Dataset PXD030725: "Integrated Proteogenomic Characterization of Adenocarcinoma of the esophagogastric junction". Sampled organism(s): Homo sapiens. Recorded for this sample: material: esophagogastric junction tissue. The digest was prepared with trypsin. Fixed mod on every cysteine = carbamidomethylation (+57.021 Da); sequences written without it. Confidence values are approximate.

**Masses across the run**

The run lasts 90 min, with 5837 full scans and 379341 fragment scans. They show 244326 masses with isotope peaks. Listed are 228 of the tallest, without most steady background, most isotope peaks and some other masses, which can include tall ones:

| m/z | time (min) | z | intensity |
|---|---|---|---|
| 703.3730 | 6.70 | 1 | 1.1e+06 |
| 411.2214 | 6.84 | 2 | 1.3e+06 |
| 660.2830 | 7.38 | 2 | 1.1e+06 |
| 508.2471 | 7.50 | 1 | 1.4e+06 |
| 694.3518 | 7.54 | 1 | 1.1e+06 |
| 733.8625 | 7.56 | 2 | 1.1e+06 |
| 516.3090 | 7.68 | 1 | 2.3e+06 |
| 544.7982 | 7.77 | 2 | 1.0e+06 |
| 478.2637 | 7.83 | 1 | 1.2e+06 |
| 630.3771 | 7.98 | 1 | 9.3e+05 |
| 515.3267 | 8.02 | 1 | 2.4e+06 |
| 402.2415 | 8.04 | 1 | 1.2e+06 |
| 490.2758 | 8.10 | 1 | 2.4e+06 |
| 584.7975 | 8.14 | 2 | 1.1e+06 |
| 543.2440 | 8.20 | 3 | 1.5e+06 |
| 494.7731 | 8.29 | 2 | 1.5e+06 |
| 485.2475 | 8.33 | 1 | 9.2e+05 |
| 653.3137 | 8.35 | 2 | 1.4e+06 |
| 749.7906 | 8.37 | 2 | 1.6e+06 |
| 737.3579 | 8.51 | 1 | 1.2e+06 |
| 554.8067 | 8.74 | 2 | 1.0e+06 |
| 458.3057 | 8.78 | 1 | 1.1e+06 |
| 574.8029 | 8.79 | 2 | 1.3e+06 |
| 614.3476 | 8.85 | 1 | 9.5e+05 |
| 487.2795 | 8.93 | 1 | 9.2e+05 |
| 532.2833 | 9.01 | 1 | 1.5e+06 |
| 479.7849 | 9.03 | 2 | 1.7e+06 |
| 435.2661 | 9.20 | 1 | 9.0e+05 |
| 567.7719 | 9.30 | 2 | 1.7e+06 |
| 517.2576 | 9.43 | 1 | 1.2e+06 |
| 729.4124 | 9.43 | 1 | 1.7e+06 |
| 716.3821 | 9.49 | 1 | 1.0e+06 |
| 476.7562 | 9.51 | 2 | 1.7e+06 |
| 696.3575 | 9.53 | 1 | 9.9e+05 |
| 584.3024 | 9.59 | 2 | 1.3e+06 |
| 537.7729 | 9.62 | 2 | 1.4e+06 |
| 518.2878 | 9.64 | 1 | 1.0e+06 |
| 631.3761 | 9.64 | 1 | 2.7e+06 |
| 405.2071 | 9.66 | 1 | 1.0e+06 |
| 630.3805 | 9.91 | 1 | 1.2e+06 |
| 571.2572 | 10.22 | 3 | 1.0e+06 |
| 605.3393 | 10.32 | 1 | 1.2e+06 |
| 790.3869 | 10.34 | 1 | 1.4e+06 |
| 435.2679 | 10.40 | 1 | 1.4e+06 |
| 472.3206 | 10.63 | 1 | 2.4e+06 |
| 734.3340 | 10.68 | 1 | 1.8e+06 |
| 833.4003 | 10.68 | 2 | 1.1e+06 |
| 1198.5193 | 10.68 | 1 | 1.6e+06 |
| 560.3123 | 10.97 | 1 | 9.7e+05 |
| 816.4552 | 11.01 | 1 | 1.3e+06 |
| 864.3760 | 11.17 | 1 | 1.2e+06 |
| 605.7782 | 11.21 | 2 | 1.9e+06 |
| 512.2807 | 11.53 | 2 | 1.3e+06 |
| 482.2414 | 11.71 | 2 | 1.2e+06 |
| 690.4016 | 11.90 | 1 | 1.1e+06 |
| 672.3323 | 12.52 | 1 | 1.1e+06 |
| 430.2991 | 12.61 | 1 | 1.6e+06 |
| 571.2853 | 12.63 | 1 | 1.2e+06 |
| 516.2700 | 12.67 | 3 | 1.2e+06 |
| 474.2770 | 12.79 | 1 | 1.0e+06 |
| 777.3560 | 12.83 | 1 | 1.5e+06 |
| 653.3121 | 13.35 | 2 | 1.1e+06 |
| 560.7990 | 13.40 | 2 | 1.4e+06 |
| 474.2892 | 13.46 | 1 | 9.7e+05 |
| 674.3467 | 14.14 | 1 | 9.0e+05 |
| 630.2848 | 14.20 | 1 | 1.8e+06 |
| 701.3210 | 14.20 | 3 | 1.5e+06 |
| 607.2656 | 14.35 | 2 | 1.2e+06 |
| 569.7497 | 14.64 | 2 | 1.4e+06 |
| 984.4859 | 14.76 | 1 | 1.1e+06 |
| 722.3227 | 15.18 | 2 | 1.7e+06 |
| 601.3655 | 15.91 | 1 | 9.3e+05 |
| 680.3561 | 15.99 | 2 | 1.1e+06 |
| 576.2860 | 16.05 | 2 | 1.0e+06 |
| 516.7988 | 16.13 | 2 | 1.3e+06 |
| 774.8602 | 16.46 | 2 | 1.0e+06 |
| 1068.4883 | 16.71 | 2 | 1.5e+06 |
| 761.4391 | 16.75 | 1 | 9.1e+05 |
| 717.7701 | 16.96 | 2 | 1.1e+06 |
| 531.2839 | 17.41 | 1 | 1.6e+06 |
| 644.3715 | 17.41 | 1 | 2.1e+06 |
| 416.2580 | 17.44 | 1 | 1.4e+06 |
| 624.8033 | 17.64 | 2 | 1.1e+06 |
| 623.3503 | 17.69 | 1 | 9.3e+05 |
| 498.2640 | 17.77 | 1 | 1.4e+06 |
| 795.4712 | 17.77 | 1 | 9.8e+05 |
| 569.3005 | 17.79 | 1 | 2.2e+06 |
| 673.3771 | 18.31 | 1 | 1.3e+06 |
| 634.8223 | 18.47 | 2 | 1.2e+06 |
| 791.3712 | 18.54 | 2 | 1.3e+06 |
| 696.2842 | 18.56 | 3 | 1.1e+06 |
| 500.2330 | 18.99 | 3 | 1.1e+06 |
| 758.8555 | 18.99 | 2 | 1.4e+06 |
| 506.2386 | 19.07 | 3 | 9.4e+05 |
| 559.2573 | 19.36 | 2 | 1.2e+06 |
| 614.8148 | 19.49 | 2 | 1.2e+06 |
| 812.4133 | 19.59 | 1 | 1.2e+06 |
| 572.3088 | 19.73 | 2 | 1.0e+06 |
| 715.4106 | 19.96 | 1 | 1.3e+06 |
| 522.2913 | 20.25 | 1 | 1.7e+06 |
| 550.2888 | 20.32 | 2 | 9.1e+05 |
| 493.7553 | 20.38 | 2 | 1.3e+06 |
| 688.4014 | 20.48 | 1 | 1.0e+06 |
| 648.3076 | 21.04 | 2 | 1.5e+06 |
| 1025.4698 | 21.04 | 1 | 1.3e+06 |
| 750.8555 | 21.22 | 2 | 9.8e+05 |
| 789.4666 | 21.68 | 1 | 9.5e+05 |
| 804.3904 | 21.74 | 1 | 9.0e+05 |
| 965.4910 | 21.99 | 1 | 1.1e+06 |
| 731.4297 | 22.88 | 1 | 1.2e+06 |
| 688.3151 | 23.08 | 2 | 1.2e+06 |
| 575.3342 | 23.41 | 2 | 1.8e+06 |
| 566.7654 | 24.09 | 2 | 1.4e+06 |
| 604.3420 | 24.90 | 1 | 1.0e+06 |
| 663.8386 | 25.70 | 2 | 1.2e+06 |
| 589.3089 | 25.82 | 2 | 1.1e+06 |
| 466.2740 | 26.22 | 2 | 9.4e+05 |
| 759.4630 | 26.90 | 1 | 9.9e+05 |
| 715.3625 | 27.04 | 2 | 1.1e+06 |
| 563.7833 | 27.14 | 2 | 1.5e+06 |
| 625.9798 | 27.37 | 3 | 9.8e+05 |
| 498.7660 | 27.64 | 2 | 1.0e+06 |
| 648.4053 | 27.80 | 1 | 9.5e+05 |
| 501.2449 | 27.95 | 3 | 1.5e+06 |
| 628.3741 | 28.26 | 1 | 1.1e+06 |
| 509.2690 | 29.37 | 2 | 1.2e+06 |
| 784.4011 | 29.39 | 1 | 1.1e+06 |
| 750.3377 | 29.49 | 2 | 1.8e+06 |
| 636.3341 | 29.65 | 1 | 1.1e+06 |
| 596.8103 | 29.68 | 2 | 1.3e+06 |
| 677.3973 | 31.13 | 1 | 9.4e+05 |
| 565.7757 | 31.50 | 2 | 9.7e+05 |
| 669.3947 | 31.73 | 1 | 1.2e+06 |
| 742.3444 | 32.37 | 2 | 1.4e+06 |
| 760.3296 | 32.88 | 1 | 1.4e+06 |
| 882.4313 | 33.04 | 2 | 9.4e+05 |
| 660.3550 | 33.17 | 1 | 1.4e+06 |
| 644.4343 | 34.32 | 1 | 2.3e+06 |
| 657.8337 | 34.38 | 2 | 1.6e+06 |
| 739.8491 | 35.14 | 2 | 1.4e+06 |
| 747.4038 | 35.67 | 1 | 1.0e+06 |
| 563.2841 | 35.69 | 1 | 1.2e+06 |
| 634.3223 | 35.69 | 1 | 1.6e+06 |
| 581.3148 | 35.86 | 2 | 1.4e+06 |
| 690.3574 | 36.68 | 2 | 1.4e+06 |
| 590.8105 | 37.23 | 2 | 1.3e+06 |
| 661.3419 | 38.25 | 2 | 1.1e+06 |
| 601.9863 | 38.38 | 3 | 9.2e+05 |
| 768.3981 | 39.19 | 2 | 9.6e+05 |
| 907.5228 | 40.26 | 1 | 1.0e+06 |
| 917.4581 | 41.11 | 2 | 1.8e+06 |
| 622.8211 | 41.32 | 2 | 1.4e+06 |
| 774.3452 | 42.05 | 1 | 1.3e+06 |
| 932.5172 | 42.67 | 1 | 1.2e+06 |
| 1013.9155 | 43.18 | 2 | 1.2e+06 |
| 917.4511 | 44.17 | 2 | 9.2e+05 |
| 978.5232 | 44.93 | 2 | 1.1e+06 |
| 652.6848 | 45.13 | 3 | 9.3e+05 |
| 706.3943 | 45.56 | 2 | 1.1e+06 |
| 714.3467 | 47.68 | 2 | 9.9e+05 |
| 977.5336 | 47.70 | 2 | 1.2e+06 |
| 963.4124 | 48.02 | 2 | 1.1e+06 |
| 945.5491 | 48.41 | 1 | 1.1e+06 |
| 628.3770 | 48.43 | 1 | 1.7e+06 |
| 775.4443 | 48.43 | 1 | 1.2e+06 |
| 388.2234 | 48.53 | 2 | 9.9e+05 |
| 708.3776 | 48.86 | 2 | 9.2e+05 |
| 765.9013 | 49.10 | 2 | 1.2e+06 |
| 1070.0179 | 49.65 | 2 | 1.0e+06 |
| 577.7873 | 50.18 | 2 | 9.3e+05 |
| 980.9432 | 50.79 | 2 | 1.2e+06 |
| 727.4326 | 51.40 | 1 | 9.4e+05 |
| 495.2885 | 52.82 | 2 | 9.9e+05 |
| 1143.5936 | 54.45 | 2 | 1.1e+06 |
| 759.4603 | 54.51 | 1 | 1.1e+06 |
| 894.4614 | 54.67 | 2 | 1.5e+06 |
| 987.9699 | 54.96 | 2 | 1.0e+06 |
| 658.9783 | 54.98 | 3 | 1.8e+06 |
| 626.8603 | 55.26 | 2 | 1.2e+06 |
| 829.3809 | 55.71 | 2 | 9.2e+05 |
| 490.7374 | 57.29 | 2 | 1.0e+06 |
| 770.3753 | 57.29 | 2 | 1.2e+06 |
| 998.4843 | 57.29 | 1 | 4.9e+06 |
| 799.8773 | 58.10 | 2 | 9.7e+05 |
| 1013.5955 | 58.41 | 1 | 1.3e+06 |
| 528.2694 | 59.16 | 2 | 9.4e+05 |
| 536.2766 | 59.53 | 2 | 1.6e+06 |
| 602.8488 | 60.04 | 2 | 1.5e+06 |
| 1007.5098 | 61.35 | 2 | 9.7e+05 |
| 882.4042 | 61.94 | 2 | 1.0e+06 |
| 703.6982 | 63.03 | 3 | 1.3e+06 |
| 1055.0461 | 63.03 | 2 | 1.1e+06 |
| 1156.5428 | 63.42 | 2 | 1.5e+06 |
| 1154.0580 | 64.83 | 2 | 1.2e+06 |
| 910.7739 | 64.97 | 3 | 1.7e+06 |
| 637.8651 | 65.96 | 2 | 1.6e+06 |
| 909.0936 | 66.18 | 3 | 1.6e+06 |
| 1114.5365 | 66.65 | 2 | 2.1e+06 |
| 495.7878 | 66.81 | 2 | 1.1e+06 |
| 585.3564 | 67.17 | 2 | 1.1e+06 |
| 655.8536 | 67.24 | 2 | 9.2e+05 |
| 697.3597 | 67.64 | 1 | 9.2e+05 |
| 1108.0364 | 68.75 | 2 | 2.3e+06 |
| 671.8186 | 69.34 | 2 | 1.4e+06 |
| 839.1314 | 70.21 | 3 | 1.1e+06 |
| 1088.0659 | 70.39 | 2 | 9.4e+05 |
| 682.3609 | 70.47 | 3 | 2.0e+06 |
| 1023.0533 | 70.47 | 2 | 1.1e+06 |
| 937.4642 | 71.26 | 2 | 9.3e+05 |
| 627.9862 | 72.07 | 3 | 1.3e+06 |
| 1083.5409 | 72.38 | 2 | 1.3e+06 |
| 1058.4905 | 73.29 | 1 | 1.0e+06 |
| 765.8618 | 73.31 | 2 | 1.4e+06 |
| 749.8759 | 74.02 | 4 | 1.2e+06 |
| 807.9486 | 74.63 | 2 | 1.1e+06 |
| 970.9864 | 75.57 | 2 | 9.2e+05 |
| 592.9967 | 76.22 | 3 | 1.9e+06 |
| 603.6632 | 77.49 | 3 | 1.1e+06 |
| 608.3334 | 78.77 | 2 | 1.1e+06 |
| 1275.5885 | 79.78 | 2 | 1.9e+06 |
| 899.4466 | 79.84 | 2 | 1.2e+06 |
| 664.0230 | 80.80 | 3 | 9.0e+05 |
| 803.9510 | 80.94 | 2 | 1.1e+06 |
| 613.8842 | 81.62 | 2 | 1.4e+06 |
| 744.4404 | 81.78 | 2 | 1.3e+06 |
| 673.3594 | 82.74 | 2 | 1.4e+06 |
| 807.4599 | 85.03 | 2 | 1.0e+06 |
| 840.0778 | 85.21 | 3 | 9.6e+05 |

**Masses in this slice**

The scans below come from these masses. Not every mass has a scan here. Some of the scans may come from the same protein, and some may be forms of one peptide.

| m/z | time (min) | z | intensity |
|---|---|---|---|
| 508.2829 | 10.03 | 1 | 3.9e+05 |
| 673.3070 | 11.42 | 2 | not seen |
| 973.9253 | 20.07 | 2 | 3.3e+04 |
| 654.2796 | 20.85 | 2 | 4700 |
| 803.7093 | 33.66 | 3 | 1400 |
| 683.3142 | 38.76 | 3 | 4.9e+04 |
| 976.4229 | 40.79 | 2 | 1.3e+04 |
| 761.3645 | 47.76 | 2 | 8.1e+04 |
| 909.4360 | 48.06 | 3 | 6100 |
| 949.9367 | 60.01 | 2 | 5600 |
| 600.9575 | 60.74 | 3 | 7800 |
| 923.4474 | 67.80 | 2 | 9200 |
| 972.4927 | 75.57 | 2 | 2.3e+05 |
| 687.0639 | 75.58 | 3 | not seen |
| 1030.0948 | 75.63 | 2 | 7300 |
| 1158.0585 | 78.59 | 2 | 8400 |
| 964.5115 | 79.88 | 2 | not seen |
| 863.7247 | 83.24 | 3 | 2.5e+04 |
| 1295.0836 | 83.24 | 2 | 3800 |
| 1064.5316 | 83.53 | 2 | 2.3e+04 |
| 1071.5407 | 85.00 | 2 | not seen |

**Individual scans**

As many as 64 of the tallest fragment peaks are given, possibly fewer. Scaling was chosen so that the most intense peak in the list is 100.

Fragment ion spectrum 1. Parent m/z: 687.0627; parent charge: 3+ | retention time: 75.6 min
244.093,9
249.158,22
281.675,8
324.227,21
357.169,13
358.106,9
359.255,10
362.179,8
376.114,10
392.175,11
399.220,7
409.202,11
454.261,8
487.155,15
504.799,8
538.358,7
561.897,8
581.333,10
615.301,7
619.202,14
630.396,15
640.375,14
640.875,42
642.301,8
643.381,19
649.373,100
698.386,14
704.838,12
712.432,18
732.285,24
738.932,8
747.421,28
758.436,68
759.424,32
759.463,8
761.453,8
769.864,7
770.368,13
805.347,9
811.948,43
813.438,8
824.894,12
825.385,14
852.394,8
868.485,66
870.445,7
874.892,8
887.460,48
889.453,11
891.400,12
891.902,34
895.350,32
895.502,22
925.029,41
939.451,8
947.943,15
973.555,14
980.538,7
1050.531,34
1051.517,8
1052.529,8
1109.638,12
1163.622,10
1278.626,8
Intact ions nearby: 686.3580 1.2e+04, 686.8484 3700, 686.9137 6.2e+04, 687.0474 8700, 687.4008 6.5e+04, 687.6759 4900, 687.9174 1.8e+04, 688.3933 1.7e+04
Peptide candidates: {"IPILEVDGLTLHQSLAIAR": 0.99}
Marked peaks: b3 (324.227) | y9++ (504.799) | y6 (630.396) | y12++ (640.375) | y18+++ (649.373) | y14++ (747.421) | y15++ (811.948) | y16++ (868.485) | y8 (895.502) | y17++ (925.029) | y18++ (973.555) | y10 (1109.638)

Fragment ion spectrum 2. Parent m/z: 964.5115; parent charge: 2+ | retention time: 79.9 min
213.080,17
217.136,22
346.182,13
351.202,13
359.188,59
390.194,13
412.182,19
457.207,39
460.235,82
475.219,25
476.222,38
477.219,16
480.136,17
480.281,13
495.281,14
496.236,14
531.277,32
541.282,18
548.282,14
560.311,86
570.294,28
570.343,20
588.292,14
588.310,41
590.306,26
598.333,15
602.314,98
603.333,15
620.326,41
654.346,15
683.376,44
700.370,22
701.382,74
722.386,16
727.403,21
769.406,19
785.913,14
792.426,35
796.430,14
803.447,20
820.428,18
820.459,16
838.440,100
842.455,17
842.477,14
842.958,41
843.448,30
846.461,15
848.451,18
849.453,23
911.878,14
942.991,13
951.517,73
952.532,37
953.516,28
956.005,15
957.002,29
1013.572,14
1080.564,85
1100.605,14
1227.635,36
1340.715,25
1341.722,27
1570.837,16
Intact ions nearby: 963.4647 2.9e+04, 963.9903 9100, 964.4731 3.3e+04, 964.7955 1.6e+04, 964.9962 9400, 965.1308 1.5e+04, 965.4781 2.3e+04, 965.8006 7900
Peptide candidates: {"MLTELLFELHVAATPDK": 0.99}
Marked peaks: a2 (217.136) | b3 (346.182) | y3 (359.188) | b4-H2O (457.207) | y4 (460.235) | b4 (475.219) | y5 (531.277) | a5 (560.311) | b5-H2O (570.294) | b5 (588.310) | y6 (602.314) | b6-H2O (683.376) | b6 (701.382) | y13++ (727.403) | y8-H2O (820.428) | a7 (820.459) | y8 (838.440) | y15++ (842.455) | b7 (848.451) | y9 (951.517) | precursor-NH3++ (956.005) | y10 (1080.564) | b10 (1227.635) | y12 (1340.715) | y12 M+1 (1341.722)

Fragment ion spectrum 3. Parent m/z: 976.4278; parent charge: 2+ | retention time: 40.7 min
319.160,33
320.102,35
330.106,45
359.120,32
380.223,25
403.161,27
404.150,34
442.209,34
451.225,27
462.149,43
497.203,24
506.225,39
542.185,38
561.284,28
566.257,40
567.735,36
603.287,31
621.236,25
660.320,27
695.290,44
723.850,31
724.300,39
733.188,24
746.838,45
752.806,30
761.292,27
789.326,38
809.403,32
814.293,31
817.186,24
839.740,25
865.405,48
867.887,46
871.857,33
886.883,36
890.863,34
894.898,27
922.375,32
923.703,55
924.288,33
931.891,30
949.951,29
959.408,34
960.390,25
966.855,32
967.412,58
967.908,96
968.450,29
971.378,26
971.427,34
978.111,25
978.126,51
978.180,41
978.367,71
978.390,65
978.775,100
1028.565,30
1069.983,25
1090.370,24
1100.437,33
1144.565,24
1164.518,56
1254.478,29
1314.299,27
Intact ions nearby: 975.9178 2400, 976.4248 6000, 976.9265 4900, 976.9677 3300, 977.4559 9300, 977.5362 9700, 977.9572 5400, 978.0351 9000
Peptide candidates: {"W[Dioxidation]ENPTQNNAGLEDFER": 0.40}
Marked peaks: b2-H2O (330.106) | y3 (451.225) | b4-NH3 (542.185) | y4 (566.257) | y5 (695.290) | y7 (865.405) | precursor-H2O++ (967.412) | precursor-NH3++ (967.908) | y10 (1164.518)

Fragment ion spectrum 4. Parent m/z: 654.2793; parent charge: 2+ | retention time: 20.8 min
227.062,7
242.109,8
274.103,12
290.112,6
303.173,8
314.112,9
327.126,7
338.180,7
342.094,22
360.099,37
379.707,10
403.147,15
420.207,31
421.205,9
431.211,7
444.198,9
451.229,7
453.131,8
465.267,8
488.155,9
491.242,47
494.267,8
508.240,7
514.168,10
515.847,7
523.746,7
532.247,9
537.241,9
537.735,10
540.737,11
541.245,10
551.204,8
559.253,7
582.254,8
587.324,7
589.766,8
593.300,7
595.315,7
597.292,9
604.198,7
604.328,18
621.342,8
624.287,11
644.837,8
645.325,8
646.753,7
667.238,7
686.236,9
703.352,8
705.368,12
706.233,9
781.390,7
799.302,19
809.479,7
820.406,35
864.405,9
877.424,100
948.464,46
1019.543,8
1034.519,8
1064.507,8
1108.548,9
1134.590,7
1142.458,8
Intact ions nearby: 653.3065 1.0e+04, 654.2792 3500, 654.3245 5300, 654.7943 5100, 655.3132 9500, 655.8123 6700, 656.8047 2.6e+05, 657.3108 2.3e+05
Peptide candidates: {"[Acetyl]-SDDAGDTLATGDK": 0.99}
Marked peaks: b2-H2O (227.062) | internal-GDT (274.103) | b3-H2O (342.094) | b3 (360.099) | y4 (420.207) | b5 (488.155) | y5 (491.242) | y11-NH3++ (523.746) | y11++ (532.247) | y12++ (589.766) | y6 (604.328) | b7-H2O (686.236) | y7 (705.368) | b8-H2O (799.302) | y8 (820.406) | y9 (877.424) | y10 (948.464)

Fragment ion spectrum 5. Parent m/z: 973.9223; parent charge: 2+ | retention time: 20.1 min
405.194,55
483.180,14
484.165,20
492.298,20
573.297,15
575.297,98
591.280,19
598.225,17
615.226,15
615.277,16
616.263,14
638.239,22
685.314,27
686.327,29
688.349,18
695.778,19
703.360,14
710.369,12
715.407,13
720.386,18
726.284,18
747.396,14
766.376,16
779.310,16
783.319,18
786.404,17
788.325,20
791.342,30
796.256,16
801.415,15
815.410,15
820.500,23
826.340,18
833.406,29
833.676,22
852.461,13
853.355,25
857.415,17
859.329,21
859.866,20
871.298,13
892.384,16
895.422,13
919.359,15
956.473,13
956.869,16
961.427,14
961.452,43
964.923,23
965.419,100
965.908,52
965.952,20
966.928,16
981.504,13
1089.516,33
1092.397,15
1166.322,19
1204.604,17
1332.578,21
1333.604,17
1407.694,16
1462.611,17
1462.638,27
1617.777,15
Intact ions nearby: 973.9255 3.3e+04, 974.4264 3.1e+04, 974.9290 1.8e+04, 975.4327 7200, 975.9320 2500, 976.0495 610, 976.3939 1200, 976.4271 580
Peptide candidates: {"ELENEENQEEQGLEEK": 0.90}
Marked peaks: y3 (405.194) | y5 (575.297) | b5-NH3 (598.225) | y6-NH3 (686.327) | y6 (703.360) | b6-H2O (726.284) | y13++ (788.325) | y8 (961.452) | precursor-H2O++ (964.923) | precursor-NH3++ (965.419) | y9 (1089.516) | y11 (1332.578)

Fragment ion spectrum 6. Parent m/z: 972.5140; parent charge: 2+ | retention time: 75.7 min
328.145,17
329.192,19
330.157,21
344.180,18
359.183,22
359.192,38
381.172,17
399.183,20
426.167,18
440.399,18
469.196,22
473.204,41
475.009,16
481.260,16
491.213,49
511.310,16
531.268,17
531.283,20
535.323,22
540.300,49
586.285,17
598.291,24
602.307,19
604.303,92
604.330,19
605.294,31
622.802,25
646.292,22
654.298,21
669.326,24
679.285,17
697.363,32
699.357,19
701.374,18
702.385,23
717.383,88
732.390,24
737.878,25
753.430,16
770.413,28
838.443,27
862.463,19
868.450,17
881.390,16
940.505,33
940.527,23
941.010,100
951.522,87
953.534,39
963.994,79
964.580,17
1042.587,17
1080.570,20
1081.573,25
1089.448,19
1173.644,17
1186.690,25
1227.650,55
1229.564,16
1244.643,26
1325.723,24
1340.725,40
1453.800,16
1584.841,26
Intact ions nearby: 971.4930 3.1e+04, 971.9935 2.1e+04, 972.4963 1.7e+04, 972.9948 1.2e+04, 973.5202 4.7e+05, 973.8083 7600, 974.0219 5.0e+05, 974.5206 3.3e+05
Compared with scan 2, this peptide measures about 16.01 Da heavier. Shared peaks include that scan's y3, y5, y6, y8, y9, y10 and y12. Moved by the same mass: scan 2's b4 to 491.213, b5 to 604.303, b6 to 717.383.
Peptide candidates: {"M[Oxidation]LTELLFELHVAATPDK": 0.99}
Marked peaks: internal-LTE (344.180) | y3 (359.192) | b4-H2O (473.204) | b4 (491.213) | y5 (531.283) | b5-CH4SO (540.300) | b5-H2O (586.285) | y6 (602.307) | b5 (604.303) | y7 (701.374) | b6 (717.383) | y8 (838.443) | precursor-CH4SO++ (940.505) | y9 (951.522) | precursor-NH3++ (963.994) | y10 (1080.570) | y10 M+1 (1081.573) | y11 (1227.650) | y12 (1340.725) | y13 (1453.800)

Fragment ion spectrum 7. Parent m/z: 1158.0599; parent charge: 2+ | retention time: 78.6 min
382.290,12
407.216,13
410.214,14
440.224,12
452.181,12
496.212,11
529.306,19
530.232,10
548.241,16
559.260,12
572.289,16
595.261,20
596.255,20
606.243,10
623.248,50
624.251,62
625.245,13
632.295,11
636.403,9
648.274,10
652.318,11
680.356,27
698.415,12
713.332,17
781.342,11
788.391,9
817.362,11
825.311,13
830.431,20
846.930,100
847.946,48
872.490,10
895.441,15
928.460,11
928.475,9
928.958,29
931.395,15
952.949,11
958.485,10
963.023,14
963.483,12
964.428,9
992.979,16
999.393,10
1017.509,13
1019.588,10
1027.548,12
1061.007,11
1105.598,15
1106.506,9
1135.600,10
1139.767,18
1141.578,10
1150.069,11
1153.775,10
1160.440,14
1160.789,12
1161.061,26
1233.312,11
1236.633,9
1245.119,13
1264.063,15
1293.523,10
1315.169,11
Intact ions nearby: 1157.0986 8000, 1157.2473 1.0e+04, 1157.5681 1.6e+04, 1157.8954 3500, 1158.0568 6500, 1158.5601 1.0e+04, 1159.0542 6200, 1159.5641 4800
Peptide candidates: {"EMAAGYPPFFADQPIQIYEK": 0.35}
Marked peaks: b6 (623.248) | y5 (680.356) | b8 (817.362) | y14++ (846.930) | y7-H2O (872.490) | y15++ (928.460) | b9 (964.428)

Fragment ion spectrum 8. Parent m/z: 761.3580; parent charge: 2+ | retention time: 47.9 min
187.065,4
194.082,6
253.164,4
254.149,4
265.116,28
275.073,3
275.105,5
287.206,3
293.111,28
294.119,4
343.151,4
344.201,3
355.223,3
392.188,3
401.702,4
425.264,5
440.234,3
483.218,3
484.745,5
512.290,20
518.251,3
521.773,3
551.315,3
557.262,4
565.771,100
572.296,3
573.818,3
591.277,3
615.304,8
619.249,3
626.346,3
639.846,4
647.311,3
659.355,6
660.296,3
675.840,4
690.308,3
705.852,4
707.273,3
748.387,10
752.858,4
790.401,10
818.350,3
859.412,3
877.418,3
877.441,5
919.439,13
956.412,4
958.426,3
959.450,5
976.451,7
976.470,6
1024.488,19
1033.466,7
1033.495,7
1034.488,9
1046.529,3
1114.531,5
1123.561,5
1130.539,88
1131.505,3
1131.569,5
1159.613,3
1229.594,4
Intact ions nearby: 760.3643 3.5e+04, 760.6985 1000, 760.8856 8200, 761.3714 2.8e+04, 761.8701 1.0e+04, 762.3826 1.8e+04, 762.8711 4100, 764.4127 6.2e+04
Peptide candidates: {"EYVPGGEMFSHLR": 0.99}
Marked peaks: internal-VPG (254.149) | a2 (265.116) | b2-H2O (275.105) | b2 (293.111) | b3 (392.188) | y3 (425.264) | y4 (512.290) | y10-NH3++ (557.262) | y10++ (565.771) | y11++ (615.304) | internal-PGGEMF (619.249) | y5 (659.355) | precursor-NH3++ (752.858) | y6 (790.401) | y7 (919.439) | y8-NH3 (959.450) | y8 (976.470) | y9 (1033.495) | y10 (1130.539) | y11 (1229.594)

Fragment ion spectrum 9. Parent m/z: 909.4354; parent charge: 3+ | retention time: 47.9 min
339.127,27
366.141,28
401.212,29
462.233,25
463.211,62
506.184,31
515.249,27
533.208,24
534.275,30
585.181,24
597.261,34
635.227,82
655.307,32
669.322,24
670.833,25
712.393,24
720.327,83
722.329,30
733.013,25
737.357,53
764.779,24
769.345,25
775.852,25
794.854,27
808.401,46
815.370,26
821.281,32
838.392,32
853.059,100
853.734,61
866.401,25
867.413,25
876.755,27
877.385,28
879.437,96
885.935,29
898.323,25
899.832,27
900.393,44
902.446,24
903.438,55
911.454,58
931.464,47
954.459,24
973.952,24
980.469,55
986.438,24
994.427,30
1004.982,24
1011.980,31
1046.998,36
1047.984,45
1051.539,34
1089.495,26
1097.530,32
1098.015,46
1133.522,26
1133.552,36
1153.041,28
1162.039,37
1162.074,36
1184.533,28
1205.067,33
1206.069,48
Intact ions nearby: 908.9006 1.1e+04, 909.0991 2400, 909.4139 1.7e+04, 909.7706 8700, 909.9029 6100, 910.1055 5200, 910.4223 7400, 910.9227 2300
Peptide candidates: {"VAFSGATACVAHVDGVDLHVANTGDSR": 0.90}
Marked peaks: b5 (462.233) | y13++ (670.833) | y7 (720.327) | b18++ (885.935) | precursor-H2O+++ (903.438) | y18++ (931.464) | b19++ (954.459) | y20++ (1046.998) | y10-H2O (1051.539) | y21++ (1097.530) | y23-NH3++ (1153.041) | y24++ (1205.067)

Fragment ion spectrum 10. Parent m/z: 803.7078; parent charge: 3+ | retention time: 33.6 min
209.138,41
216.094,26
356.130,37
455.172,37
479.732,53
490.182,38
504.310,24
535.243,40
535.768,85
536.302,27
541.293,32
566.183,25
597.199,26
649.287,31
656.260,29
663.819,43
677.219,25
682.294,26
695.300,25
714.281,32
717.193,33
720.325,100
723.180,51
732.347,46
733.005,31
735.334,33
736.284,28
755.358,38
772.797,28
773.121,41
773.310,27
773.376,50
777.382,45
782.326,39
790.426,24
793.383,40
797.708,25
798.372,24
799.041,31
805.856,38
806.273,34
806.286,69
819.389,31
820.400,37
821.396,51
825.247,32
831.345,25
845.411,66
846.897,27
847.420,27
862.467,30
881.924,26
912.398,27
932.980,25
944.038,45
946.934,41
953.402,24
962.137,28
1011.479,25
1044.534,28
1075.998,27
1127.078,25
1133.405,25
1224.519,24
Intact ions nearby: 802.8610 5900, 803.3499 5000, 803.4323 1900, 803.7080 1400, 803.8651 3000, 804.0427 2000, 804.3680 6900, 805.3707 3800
Peptide candidates: {"SGATACVAHVDGVDLHVANTGDSR": 0.90}
Marked peaks: b3 (216.094) | y5 (535.243) | y6 (649.287) | y7 (720.325) | precursor-H2O+++ (797.708) | y8 (819.389) | b17++ (845.411) | y17++ (881.924) | y19++ (1011.479)

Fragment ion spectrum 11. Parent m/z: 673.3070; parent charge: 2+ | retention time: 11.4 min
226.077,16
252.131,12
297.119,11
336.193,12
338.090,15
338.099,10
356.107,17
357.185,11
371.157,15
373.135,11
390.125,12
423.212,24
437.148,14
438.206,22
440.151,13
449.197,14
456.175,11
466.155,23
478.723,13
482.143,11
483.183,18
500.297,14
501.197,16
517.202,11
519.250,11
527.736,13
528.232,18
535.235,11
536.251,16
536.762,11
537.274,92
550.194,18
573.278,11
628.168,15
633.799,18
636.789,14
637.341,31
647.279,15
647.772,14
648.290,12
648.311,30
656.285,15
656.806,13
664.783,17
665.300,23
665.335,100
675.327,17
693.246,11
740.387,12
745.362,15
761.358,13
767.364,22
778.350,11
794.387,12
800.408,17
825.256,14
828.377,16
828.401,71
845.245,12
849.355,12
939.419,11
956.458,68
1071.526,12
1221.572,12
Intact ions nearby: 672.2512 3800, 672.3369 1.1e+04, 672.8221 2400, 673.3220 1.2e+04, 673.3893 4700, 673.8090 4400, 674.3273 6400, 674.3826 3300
Peptide candidates: {"NSHVVGAYQNQE": 0.80}
Marked peaks: y3-NH3 (373.135) | b4 (438.206) | y4-NH3 (501.197) | b5 (537.274) | a7 (637.341) | b7-NH3 (648.311) | b7 (665.335) | a8 (800.408) | b8 (828.401) | b9-NH3 (939.419) | b9 (956.458)

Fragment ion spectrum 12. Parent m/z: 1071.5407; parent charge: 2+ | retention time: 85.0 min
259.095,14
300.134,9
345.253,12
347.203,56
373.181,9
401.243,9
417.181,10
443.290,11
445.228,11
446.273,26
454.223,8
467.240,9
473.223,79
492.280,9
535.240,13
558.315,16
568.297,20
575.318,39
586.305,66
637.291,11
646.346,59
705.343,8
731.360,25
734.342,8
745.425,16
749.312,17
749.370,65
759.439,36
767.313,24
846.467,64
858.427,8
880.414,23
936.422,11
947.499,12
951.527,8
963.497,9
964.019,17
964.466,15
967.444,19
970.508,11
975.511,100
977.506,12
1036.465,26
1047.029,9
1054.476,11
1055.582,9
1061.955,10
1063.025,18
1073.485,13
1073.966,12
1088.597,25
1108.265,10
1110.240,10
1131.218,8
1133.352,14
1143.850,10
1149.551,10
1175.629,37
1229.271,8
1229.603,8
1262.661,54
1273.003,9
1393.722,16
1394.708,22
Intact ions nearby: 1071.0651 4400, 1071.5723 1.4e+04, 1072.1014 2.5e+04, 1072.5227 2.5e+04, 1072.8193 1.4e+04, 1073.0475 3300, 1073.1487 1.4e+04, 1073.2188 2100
Peptide candidates: {"TIE[Methyl]EVYMSSIESLAEVTAR": 0.20, "TIEE[Methyl]VYMSSIESLAEVTAR": 0.20}
Marked peaks (best match): y3 (347.203) | y4 (446.273) | internal-E[Methyl]EVY (535.240) | a5 (558.315) | b5-H2O (568.297) | y5 (575.318) | b5 (586.305) | y6 (646.346) | b6-H2O (731.360) | b6 (749.370) | y7 (759.439) | y8 (846.467) | b7 (880.414) | y17++ (964.466) | b8 (967.444) | y9 (975.511) | b9-H2O (1036.465) | b9 (1054.476) | precursor-NH3++ (1063.025) | y10 (1088.597) | b10-H2O (1149.551) | y11 (1175.629) | y12 (1262.661)

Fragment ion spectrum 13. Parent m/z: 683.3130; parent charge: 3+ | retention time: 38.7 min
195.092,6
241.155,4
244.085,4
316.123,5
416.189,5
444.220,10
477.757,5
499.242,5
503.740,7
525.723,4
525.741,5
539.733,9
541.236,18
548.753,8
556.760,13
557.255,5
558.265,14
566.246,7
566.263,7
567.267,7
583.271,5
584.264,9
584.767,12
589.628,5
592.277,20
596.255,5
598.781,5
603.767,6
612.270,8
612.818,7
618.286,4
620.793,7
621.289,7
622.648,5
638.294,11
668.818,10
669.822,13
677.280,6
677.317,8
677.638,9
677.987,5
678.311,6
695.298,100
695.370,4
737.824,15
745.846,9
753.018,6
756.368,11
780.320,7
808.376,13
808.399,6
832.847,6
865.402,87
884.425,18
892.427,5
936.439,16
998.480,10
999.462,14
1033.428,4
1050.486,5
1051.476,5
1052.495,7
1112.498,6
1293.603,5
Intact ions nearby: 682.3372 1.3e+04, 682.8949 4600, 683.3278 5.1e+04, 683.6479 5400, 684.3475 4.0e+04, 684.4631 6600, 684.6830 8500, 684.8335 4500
Peptide candidates: {"KWENPTQNNAGLEDFER": 0.99}
Marked peaks: b3 (444.220) | y9++ (525.741) | b4-NH3 (541.236) | b9++ (556.760) | b4 (558.265) | y4 (566.263) | b10-H2O++ (583.271) | b10++ (592.277) | b11-NH3++ (612.270) | b11++ (620.793) | b11++ M+1 (621.289) | b5-NH3 (638.294) | b12-NH3++ (668.818) | y5-H2O (677.280) | precursor-H2O+++ (677.317) | precursor-NH3+++ (677.638) | y5 (695.298) | y13++ (745.846) | b6 (756.368) | y6 (808.376) | y7 (865.402) | b7 (884.425) | y8 (936.439) | b8 (998.480) | y9 (1050.486) | b9 (1112.498)

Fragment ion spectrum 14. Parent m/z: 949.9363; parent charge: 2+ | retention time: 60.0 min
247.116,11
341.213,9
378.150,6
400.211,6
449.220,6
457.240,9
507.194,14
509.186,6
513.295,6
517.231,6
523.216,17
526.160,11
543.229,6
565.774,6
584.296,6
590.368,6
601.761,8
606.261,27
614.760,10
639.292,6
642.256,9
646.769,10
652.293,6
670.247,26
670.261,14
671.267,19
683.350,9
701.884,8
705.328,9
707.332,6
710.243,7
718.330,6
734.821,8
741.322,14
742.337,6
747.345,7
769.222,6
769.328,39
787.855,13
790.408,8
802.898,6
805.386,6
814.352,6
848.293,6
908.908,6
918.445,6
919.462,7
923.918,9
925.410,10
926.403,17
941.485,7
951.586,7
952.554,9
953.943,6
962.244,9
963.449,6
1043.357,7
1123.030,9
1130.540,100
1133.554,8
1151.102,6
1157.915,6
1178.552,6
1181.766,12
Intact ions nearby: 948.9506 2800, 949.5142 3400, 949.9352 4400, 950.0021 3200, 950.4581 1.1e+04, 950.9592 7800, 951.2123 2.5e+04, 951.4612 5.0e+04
Relative to scan 8, this peptide measures about 377.16 Da heavier. Recurring here: that scan's y6, y10 and y10++. Shifted by that mass: that scan's b2 to 670.261 (b5 here), b3 to 769.328 (b6 here).
Peptide candidates: {"M[Oxidation]VMEYVPGGEMFSHLR": 0.50, "MVM[Oxidation]EYVPGGEMFSHLR": 0.20}
Marked peaks (best match): b2 (247.116) | b3 (378.150) | b4 (507.194) | y10++ (565.774) | b5-CH4SO (606.261) | b5 (670.261) | b6-CH4SO (705.328) | b6 (769.328) | y6 (790.408) | y7 (919.462) | y10 (1130.540)

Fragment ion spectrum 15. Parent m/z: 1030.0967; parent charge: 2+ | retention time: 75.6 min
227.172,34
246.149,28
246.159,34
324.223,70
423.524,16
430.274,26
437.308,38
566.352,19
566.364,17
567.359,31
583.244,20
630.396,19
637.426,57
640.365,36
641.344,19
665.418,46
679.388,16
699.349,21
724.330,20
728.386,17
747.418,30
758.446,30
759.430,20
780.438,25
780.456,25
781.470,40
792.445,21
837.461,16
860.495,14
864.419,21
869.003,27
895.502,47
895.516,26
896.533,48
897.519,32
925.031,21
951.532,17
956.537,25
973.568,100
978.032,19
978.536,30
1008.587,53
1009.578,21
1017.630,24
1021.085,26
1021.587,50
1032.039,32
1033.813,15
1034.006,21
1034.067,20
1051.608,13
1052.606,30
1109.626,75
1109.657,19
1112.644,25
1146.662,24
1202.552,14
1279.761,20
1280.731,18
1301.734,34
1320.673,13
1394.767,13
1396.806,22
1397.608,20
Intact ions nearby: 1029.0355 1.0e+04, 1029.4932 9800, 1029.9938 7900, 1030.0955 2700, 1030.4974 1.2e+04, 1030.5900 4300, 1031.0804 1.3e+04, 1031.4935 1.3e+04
Same neutral mass as scan 1, in a different charge state and at about the same time. Shared peaks include scan 1's b3, y6, y8, y10, y12++, y14++, y17++ and y18++.
Peptide candidates: {"IPILEVDGLTLHQSLAIAR": 0.99}
Marked peaks: y2 (246.159) | b3 (324.223) | y4 (430.274) | b4 (437.308) | b5 (566.352) | y6 (630.396) | a6 (637.426) | y12++ (640.365) | b6 (665.418) | y14++ (747.418) | y7 (758.446) | b7 (780.456) | b8 (837.461) | y8 (895.516) | y17++ (925.031) | y18++ (973.568) | y9 (1008.587) | precursor-H2O++ (1021.085) | precursor-NH3++ (1021.587) | b10 (1051.608) | y10 (1109.657) | b11-H2O (1146.662) | y12 (1279.761) | b12 (1301.734) | y13 (1394.767)

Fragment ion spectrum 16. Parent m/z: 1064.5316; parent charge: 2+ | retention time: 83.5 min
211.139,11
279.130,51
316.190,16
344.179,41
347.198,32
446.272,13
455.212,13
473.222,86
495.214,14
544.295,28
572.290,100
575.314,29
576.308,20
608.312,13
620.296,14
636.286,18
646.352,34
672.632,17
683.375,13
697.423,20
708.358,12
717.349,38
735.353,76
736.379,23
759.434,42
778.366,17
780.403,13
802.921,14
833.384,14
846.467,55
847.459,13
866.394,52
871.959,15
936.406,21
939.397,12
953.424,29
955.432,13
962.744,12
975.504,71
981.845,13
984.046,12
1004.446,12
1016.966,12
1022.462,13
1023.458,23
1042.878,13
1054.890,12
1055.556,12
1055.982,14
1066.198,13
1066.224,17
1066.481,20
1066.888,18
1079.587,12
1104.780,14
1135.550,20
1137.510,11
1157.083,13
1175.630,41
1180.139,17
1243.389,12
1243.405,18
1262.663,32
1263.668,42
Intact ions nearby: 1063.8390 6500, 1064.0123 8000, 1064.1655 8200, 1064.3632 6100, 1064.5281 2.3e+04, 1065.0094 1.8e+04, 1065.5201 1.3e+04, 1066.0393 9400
Peptide candidates: {"TIEEVYMSSIESLAEVTAR": 0.99}
Marked peaks: a3 (316.190) | b3 (344.179) | y3 (347.198) | y4 (446.272) | b4-H2O (455.212) | b4 (473.222) | a5 (544.295) | b5 (572.290) | y5 (575.314) | y6 (646.352) | b6-H2O (717.349) | b6 (735.353) | y7 (759.434) | y8 (846.467) | b7 (866.394) | b8 (953.424) | y9 (975.504) | b9-H2O (1022.462) | y11 (1175.630) | y12 (1262.663) | y12 M+1 (1263.668)

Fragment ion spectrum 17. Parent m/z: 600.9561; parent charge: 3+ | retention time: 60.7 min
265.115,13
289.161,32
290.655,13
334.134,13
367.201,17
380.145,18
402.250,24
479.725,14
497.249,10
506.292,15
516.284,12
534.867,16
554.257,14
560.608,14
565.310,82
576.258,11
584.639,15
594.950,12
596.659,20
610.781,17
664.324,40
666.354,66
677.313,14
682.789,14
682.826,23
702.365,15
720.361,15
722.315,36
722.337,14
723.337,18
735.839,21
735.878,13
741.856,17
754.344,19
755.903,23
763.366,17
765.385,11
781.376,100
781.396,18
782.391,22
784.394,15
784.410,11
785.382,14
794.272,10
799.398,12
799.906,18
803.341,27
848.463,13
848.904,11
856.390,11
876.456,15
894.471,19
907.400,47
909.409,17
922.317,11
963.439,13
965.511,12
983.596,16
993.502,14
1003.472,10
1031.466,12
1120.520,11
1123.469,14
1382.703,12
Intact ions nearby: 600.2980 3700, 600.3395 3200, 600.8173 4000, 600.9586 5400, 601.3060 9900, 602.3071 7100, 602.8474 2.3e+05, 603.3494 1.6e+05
Peptide candidates: {"NAPHLMQDLDTYLGGR": 0.99}
Marked peaks: y3 (289.161) | internal-DTY (380.145) | y4 (402.250) | y5 (565.310) | precursor-H2O+++ (594.950) | b6 (664.324) | y6 (666.354) | y12-NH3++ (682.826) | y7-H2O (763.366) | y7 (781.376) | b14++ (785.382) | y14-H2O++ (799.398) | y14-H2O++ M+1 (799.906) | y8-H2O (876.456) | y8 (894.471) | b8 (907.400) | b9-NH3 (1003.472) | y10-NH3 (1120.520)

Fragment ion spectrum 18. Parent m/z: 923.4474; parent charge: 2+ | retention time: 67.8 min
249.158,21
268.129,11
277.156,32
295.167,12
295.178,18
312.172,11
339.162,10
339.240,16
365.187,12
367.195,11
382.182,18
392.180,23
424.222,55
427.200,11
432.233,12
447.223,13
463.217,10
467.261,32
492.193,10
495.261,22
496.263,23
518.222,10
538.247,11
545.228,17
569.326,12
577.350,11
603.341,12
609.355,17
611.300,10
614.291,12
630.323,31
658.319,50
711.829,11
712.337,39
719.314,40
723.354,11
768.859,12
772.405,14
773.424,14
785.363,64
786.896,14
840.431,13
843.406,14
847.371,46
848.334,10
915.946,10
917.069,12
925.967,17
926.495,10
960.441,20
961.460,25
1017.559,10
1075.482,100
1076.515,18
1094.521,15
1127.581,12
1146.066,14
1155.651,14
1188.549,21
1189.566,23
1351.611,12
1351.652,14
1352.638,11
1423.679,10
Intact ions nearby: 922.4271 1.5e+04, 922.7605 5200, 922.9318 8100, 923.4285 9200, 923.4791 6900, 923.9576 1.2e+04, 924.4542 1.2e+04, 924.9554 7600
Peptide candidates: {"YIFAYLDIQYEDHR": 0.99}
Marked peaks: a2 (249.158) | b2 (277.156) | y2 (312.172) | internal-YLD (392.180) | b3 (424.222) | y3 (427.200) | internal-AYLD (463.217) | a4 (467.261) | b4 (495.261) | y8++ (538.247) | a5 (630.323) | b5 (658.319) | y11++ (711.829) | y5 (719.314) | y12++ (785.363) | y6 (847.371) | y7 (960.441) | y8 (1075.482) | b9 (1127.581) | y9 (1188.549) | y10 (1351.611)

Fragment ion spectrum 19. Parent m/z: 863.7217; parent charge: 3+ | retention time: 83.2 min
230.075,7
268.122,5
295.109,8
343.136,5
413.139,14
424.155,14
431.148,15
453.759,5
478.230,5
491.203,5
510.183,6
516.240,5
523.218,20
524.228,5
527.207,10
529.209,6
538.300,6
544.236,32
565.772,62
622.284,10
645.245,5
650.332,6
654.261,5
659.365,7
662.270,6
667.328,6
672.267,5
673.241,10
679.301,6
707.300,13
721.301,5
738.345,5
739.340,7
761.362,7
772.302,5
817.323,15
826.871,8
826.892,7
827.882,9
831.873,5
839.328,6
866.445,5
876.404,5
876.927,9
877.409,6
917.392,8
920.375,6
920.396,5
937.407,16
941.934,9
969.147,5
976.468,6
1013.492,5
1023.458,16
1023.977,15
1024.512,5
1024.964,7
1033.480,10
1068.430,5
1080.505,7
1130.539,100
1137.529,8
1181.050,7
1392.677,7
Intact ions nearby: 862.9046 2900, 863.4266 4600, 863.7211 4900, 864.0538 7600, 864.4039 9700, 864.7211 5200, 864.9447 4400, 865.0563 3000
Against scan 8, this peptide measures about 1067.44 Da heavier. Shared peaks include scan 8's y5, y8, y9, y10 and y10++.
Peptide candidates: {"DNSNLYMVMEYVPGGEMFSHLR": 0.99}
Marked peaks: b2 (230.075) | internal-YM (295.109) | b4-H2O (413.139) | internal-MEY (424.155) | b4 (431.148) | internal-SNLY (478.230) | a5 (516.240) | internal-VMEY (523.218) | b5-NH3 (527.207) | b5 (544.236) | y10++ (565.772) | y5 (659.365) | a6 (679.301) | b6 (707.300) | y13++ (761.362) | y14++ (826.892) | y15++ (876.404) | b8-NH3 (920.375) | b8 (937.407) | y16++ (941.934) | y8 (976.468) | y17++ (1023.458) | y9 (1033.480) | b9 (1068.430) | y10 (1130.539) | y12 (1392.677)

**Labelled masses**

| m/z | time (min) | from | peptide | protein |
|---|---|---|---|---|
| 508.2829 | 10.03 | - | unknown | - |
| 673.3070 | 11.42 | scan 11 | NSHVVGAYQNQE (uncertain) | PDP1, if the peptide is right |
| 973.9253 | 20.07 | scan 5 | ELENEENQEEQGLEEK | FAM114A1 |
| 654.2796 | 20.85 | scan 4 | [Acetyl]-SDDAGDTLATGDK | FAM114A1 |
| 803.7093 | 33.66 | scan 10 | SGATACVAHVDGVDLHVANTGDSR | PDP1 |
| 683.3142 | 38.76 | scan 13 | KWENPTQNNAGLEDFER | PRKACB |
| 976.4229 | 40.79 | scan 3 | W[Dioxidation]ENPTQNNAGLEDFER (only a guess) | PRKACB, if the peptide is right |
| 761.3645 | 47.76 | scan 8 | EYVPGGEMFSHLR | PRKACB (or a close relative) |
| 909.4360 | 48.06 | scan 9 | VAFSGATACVAHVDGVDLHVANTGDSR | PDP1 |
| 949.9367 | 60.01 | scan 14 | M[Oxidation]VMEYVPGGEMFSHLR (uncertain) | PRKACB (or a close relative), if the peptide is right |
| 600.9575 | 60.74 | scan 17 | NAPHLMQDLDTYLGGR | HPGDS |
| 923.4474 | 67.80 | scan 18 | YIFAYLDIQYEDHR | HPGDS |
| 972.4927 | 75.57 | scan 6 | M[Oxidation]LTELLFELHVAATPDK | FAM114A1 |
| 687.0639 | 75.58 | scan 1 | IPILEVDGLTLHQSLAIAR | HPGDS |
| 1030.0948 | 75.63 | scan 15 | IPILEVDGLTLHQSLAIAR | HPGDS |
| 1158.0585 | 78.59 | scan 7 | EMAAGYPPFFADQPIQIYEK (only a guess) | PRKACB (or a close relative), if the peptide is right |
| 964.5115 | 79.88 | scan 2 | MLTELLFELHVAATPDK | FAM114A1 |
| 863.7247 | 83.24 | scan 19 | DNSNLYMVMEYVPGGEMFSHLR | PRKACB (or a close relative) |
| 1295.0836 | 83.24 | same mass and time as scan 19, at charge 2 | DNSNLYMVMEYVPGGEMFSHLR | PRKACB (or a close relative) |
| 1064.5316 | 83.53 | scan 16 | TIEEVYMSSIESLAEVTAR | FAM114A1 |
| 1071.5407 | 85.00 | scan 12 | TIE[Methyl]EVYMSSIESLAEVTAR (only a guess) | FAM114A1, if the peptide is right |

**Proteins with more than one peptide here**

- Scans 1, 15, 17 and 18: 3 peptides of Hematopoietic prostaglandin D synthase (HPGDS, O60760). These scans cover residues 20-33, 51-69 and 123-138 of its 199 residues.
- Scans 2, 4, 5, 6 and 16: 4 peptides of Protein NOXP20 (FAM114A1, Q8IWE2). These scans cover residues 2-14, 346-361, 368-384 and 439-457 of its 563 residues. Scan 12 may belong here too.
- Scans 8, 13 and 19: 3 peptides of cAMP-dependent protein kinase catalytic subunit beta (PRKACB, P22694). These scans cover residues 30-46 and 113-134 of its 351 residues. 2 of the peptides could also come from a close relative. Scans 3, 7 and 14 may belong here too.
- Scans 9 and 10: 2 peptides of [Pyruvate dehydrogenase [acetyl-transferring]]-phosphatase 1, mitochondrial (PDP1, Q9P0J1). These scans cover residues 267-293 of its 537 residues. Scan 11 may belong here too.